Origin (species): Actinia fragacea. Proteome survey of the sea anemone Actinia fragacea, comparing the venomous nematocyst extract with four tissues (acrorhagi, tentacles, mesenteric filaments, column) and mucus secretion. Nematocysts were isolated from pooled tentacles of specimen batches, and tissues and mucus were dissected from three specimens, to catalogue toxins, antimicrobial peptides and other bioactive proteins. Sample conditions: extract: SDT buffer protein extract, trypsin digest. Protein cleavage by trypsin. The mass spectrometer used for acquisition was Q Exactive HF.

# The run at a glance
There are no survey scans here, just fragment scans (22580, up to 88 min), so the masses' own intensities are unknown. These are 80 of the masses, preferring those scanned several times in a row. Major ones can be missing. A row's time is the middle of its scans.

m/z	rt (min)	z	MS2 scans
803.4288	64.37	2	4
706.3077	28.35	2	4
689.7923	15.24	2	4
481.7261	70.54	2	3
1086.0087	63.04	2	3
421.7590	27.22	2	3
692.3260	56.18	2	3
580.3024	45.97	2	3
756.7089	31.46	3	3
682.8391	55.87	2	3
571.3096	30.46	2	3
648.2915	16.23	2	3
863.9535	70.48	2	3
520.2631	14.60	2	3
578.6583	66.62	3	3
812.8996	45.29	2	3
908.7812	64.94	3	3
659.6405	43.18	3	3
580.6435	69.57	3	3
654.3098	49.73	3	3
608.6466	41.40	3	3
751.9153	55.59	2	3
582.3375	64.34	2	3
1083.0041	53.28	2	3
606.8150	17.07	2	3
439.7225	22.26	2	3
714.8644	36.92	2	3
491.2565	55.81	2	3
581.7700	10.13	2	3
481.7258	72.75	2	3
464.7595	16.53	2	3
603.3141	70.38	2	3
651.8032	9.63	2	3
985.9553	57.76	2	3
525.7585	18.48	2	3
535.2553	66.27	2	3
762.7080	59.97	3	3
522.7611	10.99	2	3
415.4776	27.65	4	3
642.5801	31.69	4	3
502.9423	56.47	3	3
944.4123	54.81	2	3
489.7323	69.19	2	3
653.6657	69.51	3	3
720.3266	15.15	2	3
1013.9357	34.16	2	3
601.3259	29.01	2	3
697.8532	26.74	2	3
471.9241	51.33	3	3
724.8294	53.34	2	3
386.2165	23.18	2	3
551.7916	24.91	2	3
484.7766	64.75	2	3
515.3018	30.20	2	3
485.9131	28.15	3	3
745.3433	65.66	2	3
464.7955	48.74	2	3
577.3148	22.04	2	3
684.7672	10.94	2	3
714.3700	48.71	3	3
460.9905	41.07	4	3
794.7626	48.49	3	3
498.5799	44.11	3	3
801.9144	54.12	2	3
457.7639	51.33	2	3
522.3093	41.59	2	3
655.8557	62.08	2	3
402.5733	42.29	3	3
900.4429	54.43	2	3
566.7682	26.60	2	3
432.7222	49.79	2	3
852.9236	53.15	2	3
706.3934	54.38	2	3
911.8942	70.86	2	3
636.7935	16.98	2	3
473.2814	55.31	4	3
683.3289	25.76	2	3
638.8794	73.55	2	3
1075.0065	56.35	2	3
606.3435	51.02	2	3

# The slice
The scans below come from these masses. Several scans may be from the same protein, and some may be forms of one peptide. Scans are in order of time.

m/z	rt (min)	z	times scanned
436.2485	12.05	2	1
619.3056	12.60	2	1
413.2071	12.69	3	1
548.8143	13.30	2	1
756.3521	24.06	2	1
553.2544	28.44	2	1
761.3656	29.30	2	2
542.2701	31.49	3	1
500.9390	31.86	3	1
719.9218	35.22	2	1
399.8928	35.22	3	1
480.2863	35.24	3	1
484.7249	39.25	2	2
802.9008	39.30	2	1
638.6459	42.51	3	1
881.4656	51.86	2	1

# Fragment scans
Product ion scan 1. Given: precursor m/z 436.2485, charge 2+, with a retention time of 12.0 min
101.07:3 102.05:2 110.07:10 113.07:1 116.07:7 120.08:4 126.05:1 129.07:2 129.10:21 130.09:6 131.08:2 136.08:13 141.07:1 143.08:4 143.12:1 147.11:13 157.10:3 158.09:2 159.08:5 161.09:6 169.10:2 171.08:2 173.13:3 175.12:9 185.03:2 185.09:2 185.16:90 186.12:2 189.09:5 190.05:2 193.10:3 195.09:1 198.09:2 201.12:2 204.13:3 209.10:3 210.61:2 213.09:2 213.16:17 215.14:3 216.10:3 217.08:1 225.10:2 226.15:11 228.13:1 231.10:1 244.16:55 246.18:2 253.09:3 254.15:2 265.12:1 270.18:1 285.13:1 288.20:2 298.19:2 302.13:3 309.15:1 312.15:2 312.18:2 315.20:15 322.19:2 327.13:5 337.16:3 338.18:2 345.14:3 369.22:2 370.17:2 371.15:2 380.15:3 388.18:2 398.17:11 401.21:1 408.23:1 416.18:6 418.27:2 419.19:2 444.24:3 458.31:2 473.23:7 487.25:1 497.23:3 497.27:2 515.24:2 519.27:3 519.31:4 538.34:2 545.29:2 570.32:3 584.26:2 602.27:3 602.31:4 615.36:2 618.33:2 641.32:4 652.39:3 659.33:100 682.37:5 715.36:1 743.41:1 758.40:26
Matched peaks:
147.11  y1 +K
244.16  y2 +P
315.20  y3 +A
444.24  y4 +E
545.29  y5 +T
602.31  y6 +G
659.33  y7 +G
758.40  y8 +V
213.16  b2 +IV
270.18  b3 +G
129.10  y1-H2O
130.09  y1-NH3
226.15  y2-H2O
641.32  y7-H2O
185.16  a2
131.08  int. GT-CO
141.07  int. GT-H2O
157.10  int. VG
159.08  int. GT
169.10  int. AP
198.09  int. GGT-H2O
213.09  int. TE-H2O
216.10  int. GGT
231.10  int. TE
302.13  int. TEA
345.14  int. GGTE
102.05  imm(E)
Ranked matches: {"IVGGTEAPK": "99%"}

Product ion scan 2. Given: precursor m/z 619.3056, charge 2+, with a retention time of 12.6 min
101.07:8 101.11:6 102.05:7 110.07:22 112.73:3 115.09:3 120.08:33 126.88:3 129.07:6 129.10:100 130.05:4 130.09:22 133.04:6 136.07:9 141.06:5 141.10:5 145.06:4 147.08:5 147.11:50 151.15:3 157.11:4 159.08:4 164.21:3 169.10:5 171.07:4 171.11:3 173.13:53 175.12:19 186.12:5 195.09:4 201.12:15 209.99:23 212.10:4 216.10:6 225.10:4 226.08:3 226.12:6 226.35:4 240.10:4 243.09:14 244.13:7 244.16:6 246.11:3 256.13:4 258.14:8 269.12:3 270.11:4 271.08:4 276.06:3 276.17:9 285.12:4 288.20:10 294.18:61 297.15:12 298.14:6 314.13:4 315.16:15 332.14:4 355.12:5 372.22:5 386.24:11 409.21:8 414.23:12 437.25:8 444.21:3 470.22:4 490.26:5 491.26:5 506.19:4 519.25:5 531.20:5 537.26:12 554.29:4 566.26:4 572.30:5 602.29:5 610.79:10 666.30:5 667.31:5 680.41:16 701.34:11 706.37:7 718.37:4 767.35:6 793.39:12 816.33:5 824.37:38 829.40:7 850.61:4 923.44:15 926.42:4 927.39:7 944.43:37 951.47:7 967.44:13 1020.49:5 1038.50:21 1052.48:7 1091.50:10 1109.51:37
Matched peaks:
147.11  y1 +K
294.18  y2 +F
409.21  y3 +D
537.26  y4 +Q
666.30  y5 +E
767.35  y6 +T
824.37  y7 +G
923.44  y8 +V
1052.48  y9 +E
1109.51  y10 +G
186.12  b2 +KG
315.16  b3 +E
414.23  b4 +V
572.30  b6 +GT
701.34  b7 +E
829.40  b8 +Q
944.43  b9 +D
1091.50  b10 +F
129.10  y1-H2O
130.09  y1-NH3
276.17  y2-H2O
519.25  y4-H2O
169.10  b2-NH3
297.15  b3-H2O
298.14  b3-NH3
554.29  b6-H2O
926.42  b9-H2O
927.39  b9-NH3
101.11  a1
386.24  a4
610.79  precursor-NH3++
141.06  int. GT-H2O
159.08  int. GT
258.14  int. VGT
101.07  imm(Q)
102.05  imm(E)
120.08  imm(F)
Ranked matches: {"KGEVGTEQDFK": "99%"}

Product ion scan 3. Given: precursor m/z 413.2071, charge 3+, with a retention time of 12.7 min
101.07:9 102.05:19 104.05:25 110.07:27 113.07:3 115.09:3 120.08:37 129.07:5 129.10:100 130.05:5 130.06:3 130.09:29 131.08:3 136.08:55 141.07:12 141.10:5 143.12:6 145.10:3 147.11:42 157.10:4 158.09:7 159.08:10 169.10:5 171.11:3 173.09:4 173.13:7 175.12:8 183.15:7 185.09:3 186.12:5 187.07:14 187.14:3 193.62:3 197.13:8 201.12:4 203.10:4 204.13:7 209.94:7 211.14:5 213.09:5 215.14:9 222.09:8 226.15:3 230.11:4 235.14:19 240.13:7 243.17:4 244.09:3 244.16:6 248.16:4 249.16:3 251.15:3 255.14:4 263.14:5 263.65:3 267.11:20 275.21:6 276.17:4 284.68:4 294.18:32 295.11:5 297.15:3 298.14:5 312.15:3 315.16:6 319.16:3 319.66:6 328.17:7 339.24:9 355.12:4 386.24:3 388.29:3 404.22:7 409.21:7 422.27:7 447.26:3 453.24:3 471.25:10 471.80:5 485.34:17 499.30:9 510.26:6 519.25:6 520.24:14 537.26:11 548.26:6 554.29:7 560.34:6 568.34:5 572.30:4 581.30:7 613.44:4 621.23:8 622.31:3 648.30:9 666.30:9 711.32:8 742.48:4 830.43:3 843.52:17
Same neutral mass as scan 2, at another charge and at about the same time. Shared peaks include that scan's b2, b3, b6, y1, y2, y3, y4 and y5.
Matched peaks:
147.11  y1 +K
294.18  y2 +F
409.21  y3 +D
537.26  y4 +Q
666.30  y5 +E
186.12  b2 +KG
315.16  b3 +E
471.25  b5 +VG
572.30  b6 +T
129.10  y1-H2O
130.09  y1-NH3
276.17  y2-H2O
519.25  y4-H2O
520.24  y4-NH3
648.30  y5-H2O
169.10  b2-NH3
297.15  b3-H2O
298.14  b3-NH3
453.24  b5-H2O
554.29  b6-H2O
101.07  imm(Q)
102.05  imm(E)
120.08  imm(F)
Ranked matches: {"KGEVGTEQDFK": "99%"}
Probably mixed in: MYVTEKPLKK/3 at m/z 412.91, with y2 275.21, b2 295.11, y3 388.29, y4 485.34, y5 613.44, y6 742.48, y7 843.52

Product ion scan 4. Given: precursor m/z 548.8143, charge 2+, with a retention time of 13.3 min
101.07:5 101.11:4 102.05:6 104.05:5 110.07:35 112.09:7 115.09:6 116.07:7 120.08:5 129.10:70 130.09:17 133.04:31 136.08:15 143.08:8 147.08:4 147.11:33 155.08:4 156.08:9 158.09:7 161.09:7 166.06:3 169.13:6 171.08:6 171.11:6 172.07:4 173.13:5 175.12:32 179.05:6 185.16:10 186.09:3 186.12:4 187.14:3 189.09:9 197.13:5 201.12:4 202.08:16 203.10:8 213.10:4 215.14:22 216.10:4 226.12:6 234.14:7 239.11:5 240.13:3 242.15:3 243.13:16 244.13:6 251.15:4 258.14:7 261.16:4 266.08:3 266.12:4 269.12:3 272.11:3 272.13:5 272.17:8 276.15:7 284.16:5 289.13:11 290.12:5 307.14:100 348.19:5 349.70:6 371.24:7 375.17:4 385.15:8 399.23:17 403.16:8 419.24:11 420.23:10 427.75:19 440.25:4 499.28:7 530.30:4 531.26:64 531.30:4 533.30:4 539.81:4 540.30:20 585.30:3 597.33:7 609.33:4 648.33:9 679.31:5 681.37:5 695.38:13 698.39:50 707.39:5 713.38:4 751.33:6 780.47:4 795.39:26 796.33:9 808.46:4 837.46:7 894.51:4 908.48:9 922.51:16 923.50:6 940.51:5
Matched peaks:
175.12  y1 +R
530.30  y4 +QIN
698.39  y6 +PA
349.70  y6++
427.75  y7++ +R
243.13  b2 +LE
399.23  b3 +R
695.38  b6 +PAQ
808.46  b7 +I
922.51  b8 +N
158.09  y1-NH3
272.13  y2-NH3
681.37  y6-NH3
837.46  y7-NH3
419.24  y7-NH3++
240.13  b4-NH3++
215.14  a2
371.24  a3
780.47  a7
894.51  a8
539.81  precursor-H2O++
540.30  precursor-NH3++
101.07  imm(Q)
102.05  imm(E)
112.09  imm(R-NH3)
Ranked matches: {"LERPAQINR": "90%"}

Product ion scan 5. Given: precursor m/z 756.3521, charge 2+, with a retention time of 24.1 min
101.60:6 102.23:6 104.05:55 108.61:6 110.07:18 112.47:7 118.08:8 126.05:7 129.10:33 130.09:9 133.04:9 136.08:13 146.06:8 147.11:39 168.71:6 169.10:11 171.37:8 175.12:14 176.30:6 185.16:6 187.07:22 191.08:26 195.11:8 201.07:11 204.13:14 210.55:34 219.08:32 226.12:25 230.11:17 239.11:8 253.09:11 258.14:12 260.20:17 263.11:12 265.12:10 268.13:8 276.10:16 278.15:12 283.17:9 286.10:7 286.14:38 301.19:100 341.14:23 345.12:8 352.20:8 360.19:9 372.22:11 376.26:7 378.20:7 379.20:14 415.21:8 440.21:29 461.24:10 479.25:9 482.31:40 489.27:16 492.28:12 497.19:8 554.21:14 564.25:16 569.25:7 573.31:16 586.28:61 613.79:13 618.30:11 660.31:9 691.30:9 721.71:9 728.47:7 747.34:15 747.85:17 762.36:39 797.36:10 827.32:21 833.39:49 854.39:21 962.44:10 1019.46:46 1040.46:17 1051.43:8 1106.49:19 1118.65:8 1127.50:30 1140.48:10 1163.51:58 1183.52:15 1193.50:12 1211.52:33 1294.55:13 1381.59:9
Matched peaks:
147.11  y1 +K
204.13  y2 +G
301.19  y3 +P
372.22  y4 +A
660.31  y7 +GC[+57.0215]A
797.36  y8 +H
854.39  y9 +G
1040.46  y10 +W
1127.50  y11 +S
564.25  y11++
613.79  y12++ +V
187.07  b2 +EG
286.14  b3 +V
1140.48  b11
1211.52  b12 +A
129.10  y1-H2O
130.09  y1-NH3
283.17  y3-H2O
268.13  b3-H2O
1051.43  b10-H2O
1193.50  b12-H2O
258.14  a3
1183.52  a12
747.34  precursor-H2O++
747.85  precursor-NH3++
226.12  int. APG
110.07  imm(H)
133.04  imm(C(cam))
Ranked matches: {"EGVVSWGHGC[+57.0215]AAPGK": "90%"}

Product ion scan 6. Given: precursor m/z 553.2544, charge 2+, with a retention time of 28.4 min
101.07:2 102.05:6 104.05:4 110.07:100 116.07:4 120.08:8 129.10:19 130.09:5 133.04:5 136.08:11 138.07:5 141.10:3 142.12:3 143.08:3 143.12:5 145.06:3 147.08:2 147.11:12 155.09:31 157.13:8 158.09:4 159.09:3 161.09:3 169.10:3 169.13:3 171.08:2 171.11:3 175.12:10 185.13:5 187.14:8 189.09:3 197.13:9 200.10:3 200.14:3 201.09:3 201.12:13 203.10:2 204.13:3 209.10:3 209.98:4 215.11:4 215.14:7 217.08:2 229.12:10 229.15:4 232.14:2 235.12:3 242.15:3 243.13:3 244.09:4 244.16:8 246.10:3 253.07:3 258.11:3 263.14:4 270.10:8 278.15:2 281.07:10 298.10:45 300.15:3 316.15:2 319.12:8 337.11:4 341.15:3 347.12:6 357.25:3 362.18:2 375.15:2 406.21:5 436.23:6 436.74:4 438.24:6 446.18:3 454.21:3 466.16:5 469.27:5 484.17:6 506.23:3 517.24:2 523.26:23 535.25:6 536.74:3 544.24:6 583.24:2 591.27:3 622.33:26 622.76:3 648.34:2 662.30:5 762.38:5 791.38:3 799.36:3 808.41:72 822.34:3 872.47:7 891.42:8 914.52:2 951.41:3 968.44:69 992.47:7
Matched peaks:
175.12  y1 +R
232.14  y2 +G
436.23  y4 +GF
523.26  y5 +S
622.33  y6 +V
808.41  y7 +W
968.44  y8 +C[+57.0215]
298.10  b2 +HC[+57.0215]
484.17  b3 +W
583.24  b4 +V
158.09  y1-NH3
215.11  y2-NH3
362.18  y3-NH3
506.23  y5-NH3
791.38  y7-NH3
951.41  y8-NH3
466.16  b3-H2O
270.10  a2
544.24  precursor-H2O++
145.06  int. SG
319.12  int. C[+57.0215]W-CO
347.12  int. C[+57.0215]W
446.18  int. C[+57.0215]WV
110.07  imm(H)
120.08  imm(F)
133.04  imm(C(cam))
159.09  imm(W)
Ranked matches: {"HC[+57.0215]WVSGFGR": "99%"}

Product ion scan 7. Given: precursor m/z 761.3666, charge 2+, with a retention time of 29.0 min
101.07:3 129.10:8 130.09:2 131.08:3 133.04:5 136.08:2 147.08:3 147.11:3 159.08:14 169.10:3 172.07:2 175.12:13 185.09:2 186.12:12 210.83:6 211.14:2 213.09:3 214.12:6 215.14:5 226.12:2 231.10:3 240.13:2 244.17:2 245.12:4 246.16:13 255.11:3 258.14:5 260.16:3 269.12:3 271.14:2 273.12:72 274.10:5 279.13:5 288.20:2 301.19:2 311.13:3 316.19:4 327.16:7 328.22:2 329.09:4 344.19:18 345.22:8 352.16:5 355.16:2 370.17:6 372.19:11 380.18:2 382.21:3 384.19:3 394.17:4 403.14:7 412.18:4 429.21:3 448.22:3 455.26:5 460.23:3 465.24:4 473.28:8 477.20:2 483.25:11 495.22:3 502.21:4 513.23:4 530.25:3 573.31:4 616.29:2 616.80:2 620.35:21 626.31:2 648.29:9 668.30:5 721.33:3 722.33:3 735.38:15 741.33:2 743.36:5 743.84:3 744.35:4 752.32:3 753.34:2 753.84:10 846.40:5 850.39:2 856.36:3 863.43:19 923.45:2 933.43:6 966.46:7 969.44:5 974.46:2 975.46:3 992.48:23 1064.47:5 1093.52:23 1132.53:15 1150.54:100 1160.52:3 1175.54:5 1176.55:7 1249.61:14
Matched peaks:
175.12  y1 +R
246.16  y2 +A
345.22  y3 +V
473.28  y4 +Q
620.35  y5 +F
735.38  y6 +D
863.43  y7 +Q
992.48  y8 +E
1093.52  y9 +T
1150.54  y10 +G
1249.61  y11 +V
159.08  b2 +TG
273.12  b3 +N
372.19  b4 +V
429.21  b5 +G
530.25  b6 +T
846.40  y7-NH3
974.46  y8-H2O
1132.53  y10-H2O
616.80  y11-NH3++
255.11  b3-H2O
355.16  b4-NH3
412.18  b5-NH3
513.23  b6-NH3
131.08  a2
245.12  a3
344.19  a4
172.07  int. GN
186.12  int. NV-CO
213.09  int. TE-H2O
214.12  int. NV
231.10  int. TE
240.13  int. VGT-H2O
258.14  int. VGT
271.14  int. GNV
101.07  imm(Q)
975.46  y8-H2O isotope
Ranked matches: {"TGNVGTEQDFQVAR": "99%"}

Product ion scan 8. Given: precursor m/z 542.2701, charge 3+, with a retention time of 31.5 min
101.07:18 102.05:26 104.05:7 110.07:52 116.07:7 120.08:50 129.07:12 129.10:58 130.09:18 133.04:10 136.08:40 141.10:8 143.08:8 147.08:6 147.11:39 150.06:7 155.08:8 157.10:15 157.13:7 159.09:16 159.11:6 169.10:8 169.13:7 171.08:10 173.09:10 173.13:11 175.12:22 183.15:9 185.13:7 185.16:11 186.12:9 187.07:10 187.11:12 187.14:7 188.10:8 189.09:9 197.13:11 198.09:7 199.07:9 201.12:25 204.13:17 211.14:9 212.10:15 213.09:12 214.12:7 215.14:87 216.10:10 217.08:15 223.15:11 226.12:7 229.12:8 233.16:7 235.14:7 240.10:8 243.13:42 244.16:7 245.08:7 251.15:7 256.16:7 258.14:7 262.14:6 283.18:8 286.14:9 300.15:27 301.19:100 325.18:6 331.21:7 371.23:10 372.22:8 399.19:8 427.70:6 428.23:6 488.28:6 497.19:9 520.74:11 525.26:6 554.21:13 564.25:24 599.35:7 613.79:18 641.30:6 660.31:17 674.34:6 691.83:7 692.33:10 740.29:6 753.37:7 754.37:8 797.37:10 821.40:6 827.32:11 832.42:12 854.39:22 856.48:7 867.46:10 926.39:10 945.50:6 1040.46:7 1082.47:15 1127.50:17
Relative to scan 5, the neutral mass is about 113.10 Da heavier. The peaks in common include that scan's y4, y7, y8, y9, y10, y11, y11++ and y12++.
Matched peaks:
147.11  y1 +K
204.13  y2 +G
301.19  y3 +P
372.22  y4 +A
660.31  y7 +GC[+57.0215]A
797.37  y8 +H
399.19  y8++
854.39  y9 +G
427.70  y9++
1040.46  y10 +W
520.74  y10++
1127.50  y11 +S
564.25  y11++
613.79  y12++ +V
691.83  y14++ +GV
243.13  b2 +LE
300.15  b3 +G
129.10  y1-H2O
130.09  y1-NH3
186.12  y2-H2O
187.11  y2-NH3
283.18  y3-H2O
215.14  a2
141.10  int. AP-CO
143.08  int. AA
155.08  int. PG
157.10  int. GV
169.10  int. AP
187.07  int. EG
226.12  int. APG
256.16  int. GVV
286.14  int. EGV
102.05  imm(E)
110.07  imm(H)
133.04  imm(C(cam))
159.09  imm(W)
692.33  y14++ isotope
Ranked matches: {"LEGVVSWGHGC[+57.0215]AAPGK": "99%"}

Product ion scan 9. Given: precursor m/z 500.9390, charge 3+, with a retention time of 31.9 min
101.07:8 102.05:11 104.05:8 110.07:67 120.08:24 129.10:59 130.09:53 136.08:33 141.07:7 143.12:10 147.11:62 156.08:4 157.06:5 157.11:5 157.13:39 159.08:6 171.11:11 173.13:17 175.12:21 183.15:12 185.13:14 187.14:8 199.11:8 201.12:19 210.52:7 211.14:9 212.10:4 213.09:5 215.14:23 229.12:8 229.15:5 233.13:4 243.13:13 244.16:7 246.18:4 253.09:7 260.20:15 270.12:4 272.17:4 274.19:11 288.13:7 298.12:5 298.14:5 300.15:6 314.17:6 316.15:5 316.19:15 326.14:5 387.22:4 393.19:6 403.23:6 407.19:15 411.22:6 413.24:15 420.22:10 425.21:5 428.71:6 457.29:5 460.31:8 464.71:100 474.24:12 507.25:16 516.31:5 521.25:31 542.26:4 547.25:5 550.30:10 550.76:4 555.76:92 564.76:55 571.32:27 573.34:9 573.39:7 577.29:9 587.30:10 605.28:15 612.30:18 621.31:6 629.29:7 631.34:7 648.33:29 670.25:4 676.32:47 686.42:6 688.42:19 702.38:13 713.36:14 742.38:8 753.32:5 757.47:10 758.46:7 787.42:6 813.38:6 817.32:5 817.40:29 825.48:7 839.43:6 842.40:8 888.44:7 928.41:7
Matched peaks:
147.11  y1 +K
260.20  y2 +L
187.14  y3++ +L
460.31  y4 +S
573.39  y5 +I
688.42  y6 +D
825.48  y7 +H
413.24  y7++
474.24  b4
605.28  b5 +M
676.32  b6 +A
813.38  b7 +H
407.19  b7++
928.41  b8 +D
464.71  b8++
521.25  b9++ +I
564.76  b10++ +S
621.31  b11++ +L
129.10  y1-H2O
130.09  y1-NH3
555.76  b10-H2O++
612.30  b11-H2O++
577.29  a5
648.33  a6
173.13  int. IS-CO
201.12  int. IS
229.12  int. DI
253.09  int. HD
298.14  int. DIS-H2O
316.15  int. DIS
104.05  imm(M)
110.07  imm(H)
136.08  imm(Y)
Ranked matches: {"RPYGMAHDISLLK": "99%"}

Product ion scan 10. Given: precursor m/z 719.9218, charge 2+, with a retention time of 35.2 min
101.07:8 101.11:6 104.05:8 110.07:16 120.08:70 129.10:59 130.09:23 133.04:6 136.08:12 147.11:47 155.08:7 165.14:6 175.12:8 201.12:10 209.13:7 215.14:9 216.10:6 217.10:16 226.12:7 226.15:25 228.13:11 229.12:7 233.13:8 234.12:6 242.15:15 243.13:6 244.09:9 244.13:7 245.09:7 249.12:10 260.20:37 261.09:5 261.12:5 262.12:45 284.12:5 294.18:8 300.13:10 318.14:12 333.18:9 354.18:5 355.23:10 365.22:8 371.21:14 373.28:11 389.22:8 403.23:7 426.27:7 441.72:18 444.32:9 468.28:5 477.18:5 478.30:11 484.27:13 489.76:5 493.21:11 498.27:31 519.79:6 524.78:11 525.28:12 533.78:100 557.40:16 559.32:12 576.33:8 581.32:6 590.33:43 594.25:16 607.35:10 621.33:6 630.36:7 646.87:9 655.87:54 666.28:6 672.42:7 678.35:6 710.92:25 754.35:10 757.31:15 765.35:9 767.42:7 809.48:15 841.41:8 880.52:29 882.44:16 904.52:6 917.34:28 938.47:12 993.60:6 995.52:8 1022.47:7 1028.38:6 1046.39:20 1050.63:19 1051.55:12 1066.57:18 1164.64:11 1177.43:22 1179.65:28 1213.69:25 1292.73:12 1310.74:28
Matched peaks:
147.11  y1 +K
260.20  y2 +L
373.28  y3 +L
444.32  y4 +A
557.40  y5 +I
672.42  y6 +D
809.48  y7 +H
880.52  y8 +A
993.60  y9 +I
1050.63  y10 +G
1213.69  y11 +Y
607.35  y11++
1310.74  y12 +P
655.87  y12++
226.15  b2 +KP
389.22  b3 +Y
559.32  b5 +GI
630.36  b6 +A
767.42  b7 +H
882.44  b8 +D
441.72  b8++
995.52  b9 +I
498.27  b9++
1066.57  b10 +A
533.78  b10++
1179.65  b11 +L
590.33  b11++
1292.73  b12 +L
646.87  b12++
129.10  y1-H2O
130.09  y1-NH3
209.13  b2-NH3
371.21  b3-H2O
489.76  b9-NH3++
524.78  b10-H2O++
525.28  b10-NH3++
581.32  b11-H2O++
101.11  a1
710.92  precursor-H2O++
201.12  int. DI-CO
229.12  int. DI
233.13  int. PY-CO
242.15  int. GIA
261.12  int. PY
318.14  int. PYG
110.07  imm(H)
136.08  imm(Y)
Ranked matches: {"KPYGIAHDIALLK": "99%"}

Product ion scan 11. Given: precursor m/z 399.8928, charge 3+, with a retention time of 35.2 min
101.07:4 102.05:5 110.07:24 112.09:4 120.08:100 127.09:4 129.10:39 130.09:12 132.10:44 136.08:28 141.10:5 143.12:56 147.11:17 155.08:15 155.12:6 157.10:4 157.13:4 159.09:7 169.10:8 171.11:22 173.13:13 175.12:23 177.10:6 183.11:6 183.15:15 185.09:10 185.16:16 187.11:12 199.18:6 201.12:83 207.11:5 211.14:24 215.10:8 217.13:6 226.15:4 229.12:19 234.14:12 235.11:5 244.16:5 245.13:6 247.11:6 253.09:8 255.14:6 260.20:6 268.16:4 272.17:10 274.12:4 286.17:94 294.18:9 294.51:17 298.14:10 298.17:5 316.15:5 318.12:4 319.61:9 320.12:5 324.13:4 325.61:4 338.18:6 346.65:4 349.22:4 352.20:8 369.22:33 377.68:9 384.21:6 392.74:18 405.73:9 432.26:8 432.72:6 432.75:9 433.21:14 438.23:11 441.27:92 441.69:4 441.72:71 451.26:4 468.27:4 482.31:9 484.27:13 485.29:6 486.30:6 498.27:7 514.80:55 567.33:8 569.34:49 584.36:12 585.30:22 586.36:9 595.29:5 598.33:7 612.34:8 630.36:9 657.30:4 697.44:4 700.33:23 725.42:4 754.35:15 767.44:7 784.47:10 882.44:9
Against scan 10, this peptide measures about 241.17 Da lighter. Shared peaks include that scan's b2, b6, b8, b8++ and b9++. Moved by the same mass: scan 10's y3 to 132.10 (y1 here).
Matched peaks:
132.10  y1 +L
226.15  b2 +KP
630.36  b6
384.21  b7++ +H
882.44  b8 +D
441.72  b8++
498.27  b9++ +I
612.34  b6-H2O
432.72  b8-H2O++
433.21  b8-NH3++
110.07  imm(H)
136.08  imm(Y)
Ranked matches: {"KPYGIAHDIAL": "75%"}

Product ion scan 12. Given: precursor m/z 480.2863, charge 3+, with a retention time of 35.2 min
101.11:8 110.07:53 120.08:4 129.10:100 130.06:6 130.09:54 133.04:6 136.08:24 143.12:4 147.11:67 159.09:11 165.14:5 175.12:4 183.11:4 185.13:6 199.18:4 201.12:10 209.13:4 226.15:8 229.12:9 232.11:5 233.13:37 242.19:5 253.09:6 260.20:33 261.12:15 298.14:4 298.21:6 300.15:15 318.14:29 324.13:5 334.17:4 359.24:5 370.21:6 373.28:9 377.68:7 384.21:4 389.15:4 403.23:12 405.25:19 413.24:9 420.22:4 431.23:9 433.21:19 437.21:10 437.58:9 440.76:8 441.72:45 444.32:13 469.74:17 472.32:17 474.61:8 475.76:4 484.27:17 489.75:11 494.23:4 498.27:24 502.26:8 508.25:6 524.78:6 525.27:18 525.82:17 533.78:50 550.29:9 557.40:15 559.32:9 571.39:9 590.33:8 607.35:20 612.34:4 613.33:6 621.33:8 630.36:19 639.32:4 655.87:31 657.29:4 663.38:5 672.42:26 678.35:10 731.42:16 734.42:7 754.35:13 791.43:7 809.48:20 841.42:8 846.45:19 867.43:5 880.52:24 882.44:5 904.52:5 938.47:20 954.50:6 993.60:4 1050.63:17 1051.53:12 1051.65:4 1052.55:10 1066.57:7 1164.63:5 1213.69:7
Same neutral mass as scan 10, at another charge and at about the same time. The peaks in common include that scan's y6, y7, y8, y9, y10, y11, y11++ and y12++.
Matched peaks:
147.11  y1 +K
260.20  y2 +L
373.28  y3 +L
444.32  y4 +A
557.40  y5 +I
672.42  y6 +D
809.48  y7 +H
405.25  y7++
880.52  y8 +A
440.76  y8++
993.60  y9 +I
1050.63  y10 +G
525.82  y10++
1213.69  y11 +Y
607.35  y11++
655.87  y12++ +P
437.58  y12+++
226.15  b2 +KP
559.32  b5 +YGI
630.36  b6 +A
384.21  b7++ +H
882.44  b8 +D
441.72  b8++
498.27  b9++ +I
1066.57  b10 +A
533.78  b10++
590.33  b11++ +L
129.10  y1-H2O
130.09  y1-NH3
242.19  y2-H2O
209.13  b2-NH3
613.33  b6-NH3
433.21  b8-NH3++
489.75  b9-NH3++
524.78  b10-H2O++
525.27  b10-NH3++
101.11  a1
474.61  precursor-NH3+++
185.13  int. IA
201.12  int. DI-CO
229.12  int. DI
233.13  int. PY-CO
253.09  int. HD
261.12  int. PY
298.21  int. IAL
300.15  int. DIA
318.14  int. PYG
324.13  int. AHD
334.17  int. YGI
413.24  int. DIAL
431.23  int. PYGI
437.21  int. IAHD
502.26  int. PYGIA
639.32  int. PYGIAH
110.07  imm(H)
136.08  imm(Y)
Ranked matches: {"KPYGIAHDIALLK": "99%"}

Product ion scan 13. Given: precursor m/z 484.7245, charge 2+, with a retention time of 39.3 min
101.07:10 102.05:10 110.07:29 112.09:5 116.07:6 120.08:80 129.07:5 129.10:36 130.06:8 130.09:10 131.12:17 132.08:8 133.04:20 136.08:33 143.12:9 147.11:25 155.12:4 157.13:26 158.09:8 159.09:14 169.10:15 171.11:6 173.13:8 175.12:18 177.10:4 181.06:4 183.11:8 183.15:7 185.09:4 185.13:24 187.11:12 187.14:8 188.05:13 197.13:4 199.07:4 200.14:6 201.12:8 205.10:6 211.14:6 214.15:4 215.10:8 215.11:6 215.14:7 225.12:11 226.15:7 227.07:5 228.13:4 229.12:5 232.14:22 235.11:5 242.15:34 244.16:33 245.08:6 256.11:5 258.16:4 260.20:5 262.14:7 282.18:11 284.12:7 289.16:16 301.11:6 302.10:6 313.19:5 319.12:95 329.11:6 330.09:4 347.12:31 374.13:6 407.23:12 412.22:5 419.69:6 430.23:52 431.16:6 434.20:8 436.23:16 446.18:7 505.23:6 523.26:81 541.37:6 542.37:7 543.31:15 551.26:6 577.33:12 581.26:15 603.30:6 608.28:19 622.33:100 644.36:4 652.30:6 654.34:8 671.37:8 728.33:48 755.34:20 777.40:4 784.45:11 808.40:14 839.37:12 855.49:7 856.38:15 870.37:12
Compared with scan 6, this peptide measures about 137.06 Da lighter. Shared peaks include that scan's y1, y2, y4, y5, y6 and y7. Moved by the same mass: that scan's b3 to 347.12 (b2 here), b4 to 446.18 (b3 here).
Matched peaks:
175.12  y1 +R
232.14  y2 +G
436.23  y4 +GF
523.26  y5 +S
622.33  y6 +V
808.40  y7 +W
347.12  b2 +C[+57.0215]W
446.18  b3 +V
158.09  y1-NH3
215.11  y2-NH3
329.11  b2-H2O
133.04  a1
319.12  a2
112.09  imm(R-NH3)
120.08  imm(F)
159.09  imm(W)
Ranked matches: {"C[+57.0215]WVSGFGR": "99%"}

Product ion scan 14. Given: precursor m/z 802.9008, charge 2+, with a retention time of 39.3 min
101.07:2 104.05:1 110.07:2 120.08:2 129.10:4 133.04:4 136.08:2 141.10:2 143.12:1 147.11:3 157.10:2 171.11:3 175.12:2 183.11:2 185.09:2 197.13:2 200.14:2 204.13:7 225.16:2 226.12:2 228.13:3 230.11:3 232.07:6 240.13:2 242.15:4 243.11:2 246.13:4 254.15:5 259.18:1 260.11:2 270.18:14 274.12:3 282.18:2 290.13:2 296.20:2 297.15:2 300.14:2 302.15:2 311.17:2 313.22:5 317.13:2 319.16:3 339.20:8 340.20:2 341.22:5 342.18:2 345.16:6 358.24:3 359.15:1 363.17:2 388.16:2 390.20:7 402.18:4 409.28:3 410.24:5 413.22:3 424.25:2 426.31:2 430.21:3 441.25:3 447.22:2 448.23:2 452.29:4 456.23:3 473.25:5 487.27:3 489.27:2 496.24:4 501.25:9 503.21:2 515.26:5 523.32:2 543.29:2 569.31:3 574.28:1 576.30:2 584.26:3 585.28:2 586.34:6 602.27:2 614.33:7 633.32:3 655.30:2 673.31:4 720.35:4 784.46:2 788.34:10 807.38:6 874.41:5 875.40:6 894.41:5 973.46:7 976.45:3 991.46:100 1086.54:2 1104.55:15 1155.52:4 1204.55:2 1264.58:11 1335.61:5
Matched peaks:
147.11  y1 +K
204.13  y2 +G
319.16  y3 +D
390.20  y4 +A
489.27  y5 +V
576.30  y6 +S
633.32  y7 +G
720.35  y8 +S
807.38  y9 +S
894.41  y10 +S
991.46  y11 +P
496.24  y11++
1104.55  y12 +L
1264.58  y13 +C[+57.0215]
1335.61  y14 +A
157.10  b2 +VG
270.18  b3 +L
341.22  b4 +A
501.25  b5 +C[+57.0215]
614.33  b6 +L
973.46  y11-H2O
1086.54  y12-H2O
129.10  a2
313.22  a4
473.25  a5
586.34  a6
143.12  int. GL-CO
171.11  int. GL
185.09  int. PS
232.07  int. AC[+57.0215]
242.15  int. GLA
246.13  int. C[+57.0215]L-CO
274.12  int. C[+57.0215]L
345.16  int. LAC[+57.0215]
359.15  int. PSSS
402.18  int. GLAC[+57.0215]
503.21  int. PSSSGS
133.04  imm(C(cam))
Ranked matches: {"VGLAC[+57.0215]LPSSSGSVADGK": "99%"}

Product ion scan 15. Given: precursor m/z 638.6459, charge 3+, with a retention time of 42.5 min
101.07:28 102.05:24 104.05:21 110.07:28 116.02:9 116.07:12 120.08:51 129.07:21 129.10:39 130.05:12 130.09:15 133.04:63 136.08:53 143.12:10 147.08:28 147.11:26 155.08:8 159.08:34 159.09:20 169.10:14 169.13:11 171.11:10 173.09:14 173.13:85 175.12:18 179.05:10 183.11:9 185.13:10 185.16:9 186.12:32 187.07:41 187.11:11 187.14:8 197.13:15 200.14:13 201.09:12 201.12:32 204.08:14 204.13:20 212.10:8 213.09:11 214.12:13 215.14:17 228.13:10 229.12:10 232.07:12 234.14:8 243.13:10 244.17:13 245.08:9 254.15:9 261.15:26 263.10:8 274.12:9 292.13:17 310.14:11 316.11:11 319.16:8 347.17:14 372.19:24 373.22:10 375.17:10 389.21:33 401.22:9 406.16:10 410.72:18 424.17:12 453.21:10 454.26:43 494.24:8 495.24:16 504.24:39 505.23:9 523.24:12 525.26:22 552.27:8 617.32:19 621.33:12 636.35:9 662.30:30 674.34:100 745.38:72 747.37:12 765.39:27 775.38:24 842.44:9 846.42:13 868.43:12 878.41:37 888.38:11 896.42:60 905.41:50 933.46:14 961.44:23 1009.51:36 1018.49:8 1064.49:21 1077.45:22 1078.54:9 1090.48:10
Matched peaks:
147.11  y1 +K
204.13  y2 +G
261.15  y3 +G
389.21  y4 +Q
504.24  y5 +D
617.32  y6 +L
674.34  y7 +G
745.38  y8 +A
905.41  y9 +C[+57.0215]
453.21  y9++
1018.49  y10 +I
129.07  b2 +GA
765.39  b8
896.42  b9 +M
1009.51  b10 +I
129.10  y1-H2O
130.09  y1-NH3
186.12  y2-H2O
187.11  y2-NH3
372.19  y4-NH3
888.38  y9-NH3
747.37  b8-H2O
878.41  b9-H2O
101.07  a2
868.43  a9
102.05  imm(E)
104.05  imm(M)
110.07  imm(H)
133.04  imm(C(cam))
Ranked matches: {"GAELIHGSMIC[+57.0215]AGLDQGGK": "99%"}

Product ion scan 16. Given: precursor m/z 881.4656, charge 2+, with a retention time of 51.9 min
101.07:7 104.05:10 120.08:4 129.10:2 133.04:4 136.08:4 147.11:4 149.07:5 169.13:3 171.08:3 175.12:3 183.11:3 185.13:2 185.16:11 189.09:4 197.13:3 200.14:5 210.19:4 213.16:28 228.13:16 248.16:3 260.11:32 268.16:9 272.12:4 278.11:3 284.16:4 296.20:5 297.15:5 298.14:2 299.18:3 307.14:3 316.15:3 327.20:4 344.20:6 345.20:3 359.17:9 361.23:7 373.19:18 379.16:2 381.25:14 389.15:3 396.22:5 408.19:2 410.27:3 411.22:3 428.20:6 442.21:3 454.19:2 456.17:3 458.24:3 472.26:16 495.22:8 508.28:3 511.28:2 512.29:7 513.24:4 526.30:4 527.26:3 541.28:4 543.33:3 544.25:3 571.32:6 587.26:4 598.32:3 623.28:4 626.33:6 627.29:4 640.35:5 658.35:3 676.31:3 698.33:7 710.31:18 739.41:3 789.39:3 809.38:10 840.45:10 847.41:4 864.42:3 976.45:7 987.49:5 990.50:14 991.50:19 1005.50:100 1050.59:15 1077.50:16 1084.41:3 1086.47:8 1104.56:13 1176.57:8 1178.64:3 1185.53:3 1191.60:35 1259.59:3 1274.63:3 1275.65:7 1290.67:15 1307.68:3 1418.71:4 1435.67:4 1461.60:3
Matched peaks:
147.11  y1 +K
307.14  y2 +C[+57.0215]
408.19  y3 +T
495.22  y4 +S
623.28  y5 +Q
710.31  y6 +S
809.38  y7 +V
1005.50  y9 +PV
1104.56  y10 +V
1191.60  y11 +S
1290.67  y12 +V
213.16  b2 +VL
344.20  b3 +M
472.26  b4 +Q
571.32  b5 +V
658.35  b6 +S
129.10  y1-H2O
987.49  y9-H2O
640.35  b6-H2O
739.41  b7-H2O
185.16  a2
543.33  a5
169.13  int. VP-CO
171.08  int. ST-H2O
189.09  int. ST
197.13  int. VP
200.14  int. QV-CO
228.13  int. QV
260.11  int. MQ
284.16  int. SVP
296.20  int. VPV
359.17  int. MQV
373.19  int. LMQ
511.28  int. PVVSQ
598.32  int. PVVSQS
101.07  imm(Q)
104.05  imm(M)
133.04  imm(C(cam))
Ranked matches: {"VLMQVSVPVVSQSTC[+57.0215]K": "99%"}

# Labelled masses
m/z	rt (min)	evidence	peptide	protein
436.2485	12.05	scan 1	IVGGTEAPK	Uncharacterized protein LOC116301615 (A0A6P8IID2)
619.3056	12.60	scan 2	KGEVGTEQDFK	Uncharacterized protein LOC116301615 (A0A6P8IID2)
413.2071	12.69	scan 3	KGEVGTEQDFK	Uncharacterized protein LOC116301615 (A0A6P8IID2)
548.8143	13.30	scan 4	LERPAQINR	Uncharacterized protein LOC116301615 (A0A6P8IID2)
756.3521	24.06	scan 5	EGVVSWGHGC[+57.0215]AAPGK	Uncharacterized protein LOC116301615 (A0A6P8IID2)
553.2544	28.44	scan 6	HC[+57.0215]WVSGFGR	Uncharacterized protein LOC116301615 (A0A6P8IID2)
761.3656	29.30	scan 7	TGNVGTEQDFQVAR	Uncharacterized protein LOC116301615 (A0A6P8IID2)
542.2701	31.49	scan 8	LEGVVSWGHGC[+57.0215]AAPGK	Uncharacterized protein LOC116301615 (A0A6P8IID2)
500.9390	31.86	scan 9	RPYGMAHDISLLK	Uncharacterized protein LOC116301615 (A0A6P8IID2)
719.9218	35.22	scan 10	KPYGIAHDIALLK	Uncharacterized protein LOC116301615 (A0A6P8IID2)
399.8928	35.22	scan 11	KPYGIAHDIAL (uncertain)	Uncharacterized protein LOC116301615 (A0A6P8IID2), if the peptide is right
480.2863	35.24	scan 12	KPYGIAHDIALLK	Uncharacterized protein LOC116301615 (A0A6P8IID2)
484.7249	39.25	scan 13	C[+57.0215]WVSGFGR	Uncharacterized protein LOC116301615 (A0A6P8IID2)
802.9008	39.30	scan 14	VGLAC[+57.0215]LPSSSGSVADGK	Uncharacterized protein LOC116301615 (A0A6P8IID2)
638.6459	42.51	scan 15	GAELIHGSMIC[+57.0215]AGLDQGGK	Uncharacterized protein LOC116301615 (A0A6P8IID2)
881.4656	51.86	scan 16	VLMQVSVPVVSQSTC[+57.0215]K	Uncharacterized protein LOC116301615 (A0A6P8IID2)

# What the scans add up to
- Scans 1, 2, 3, 4, 5, 6, 7, 8, 9, 10, 12, 13, 14, 15 and 16: 13 peptides of Uncharacterized protein LOC116301615 (LOC116301615, A0A6P8IID2, Actinia tenebrosa). These scans cover residues 83-91, 144-157, 166-178, 224-239, 281-296, 457-467, 557-575, 838-859 and 861-886 of its 1655 residues. Scan 11 may belong here too.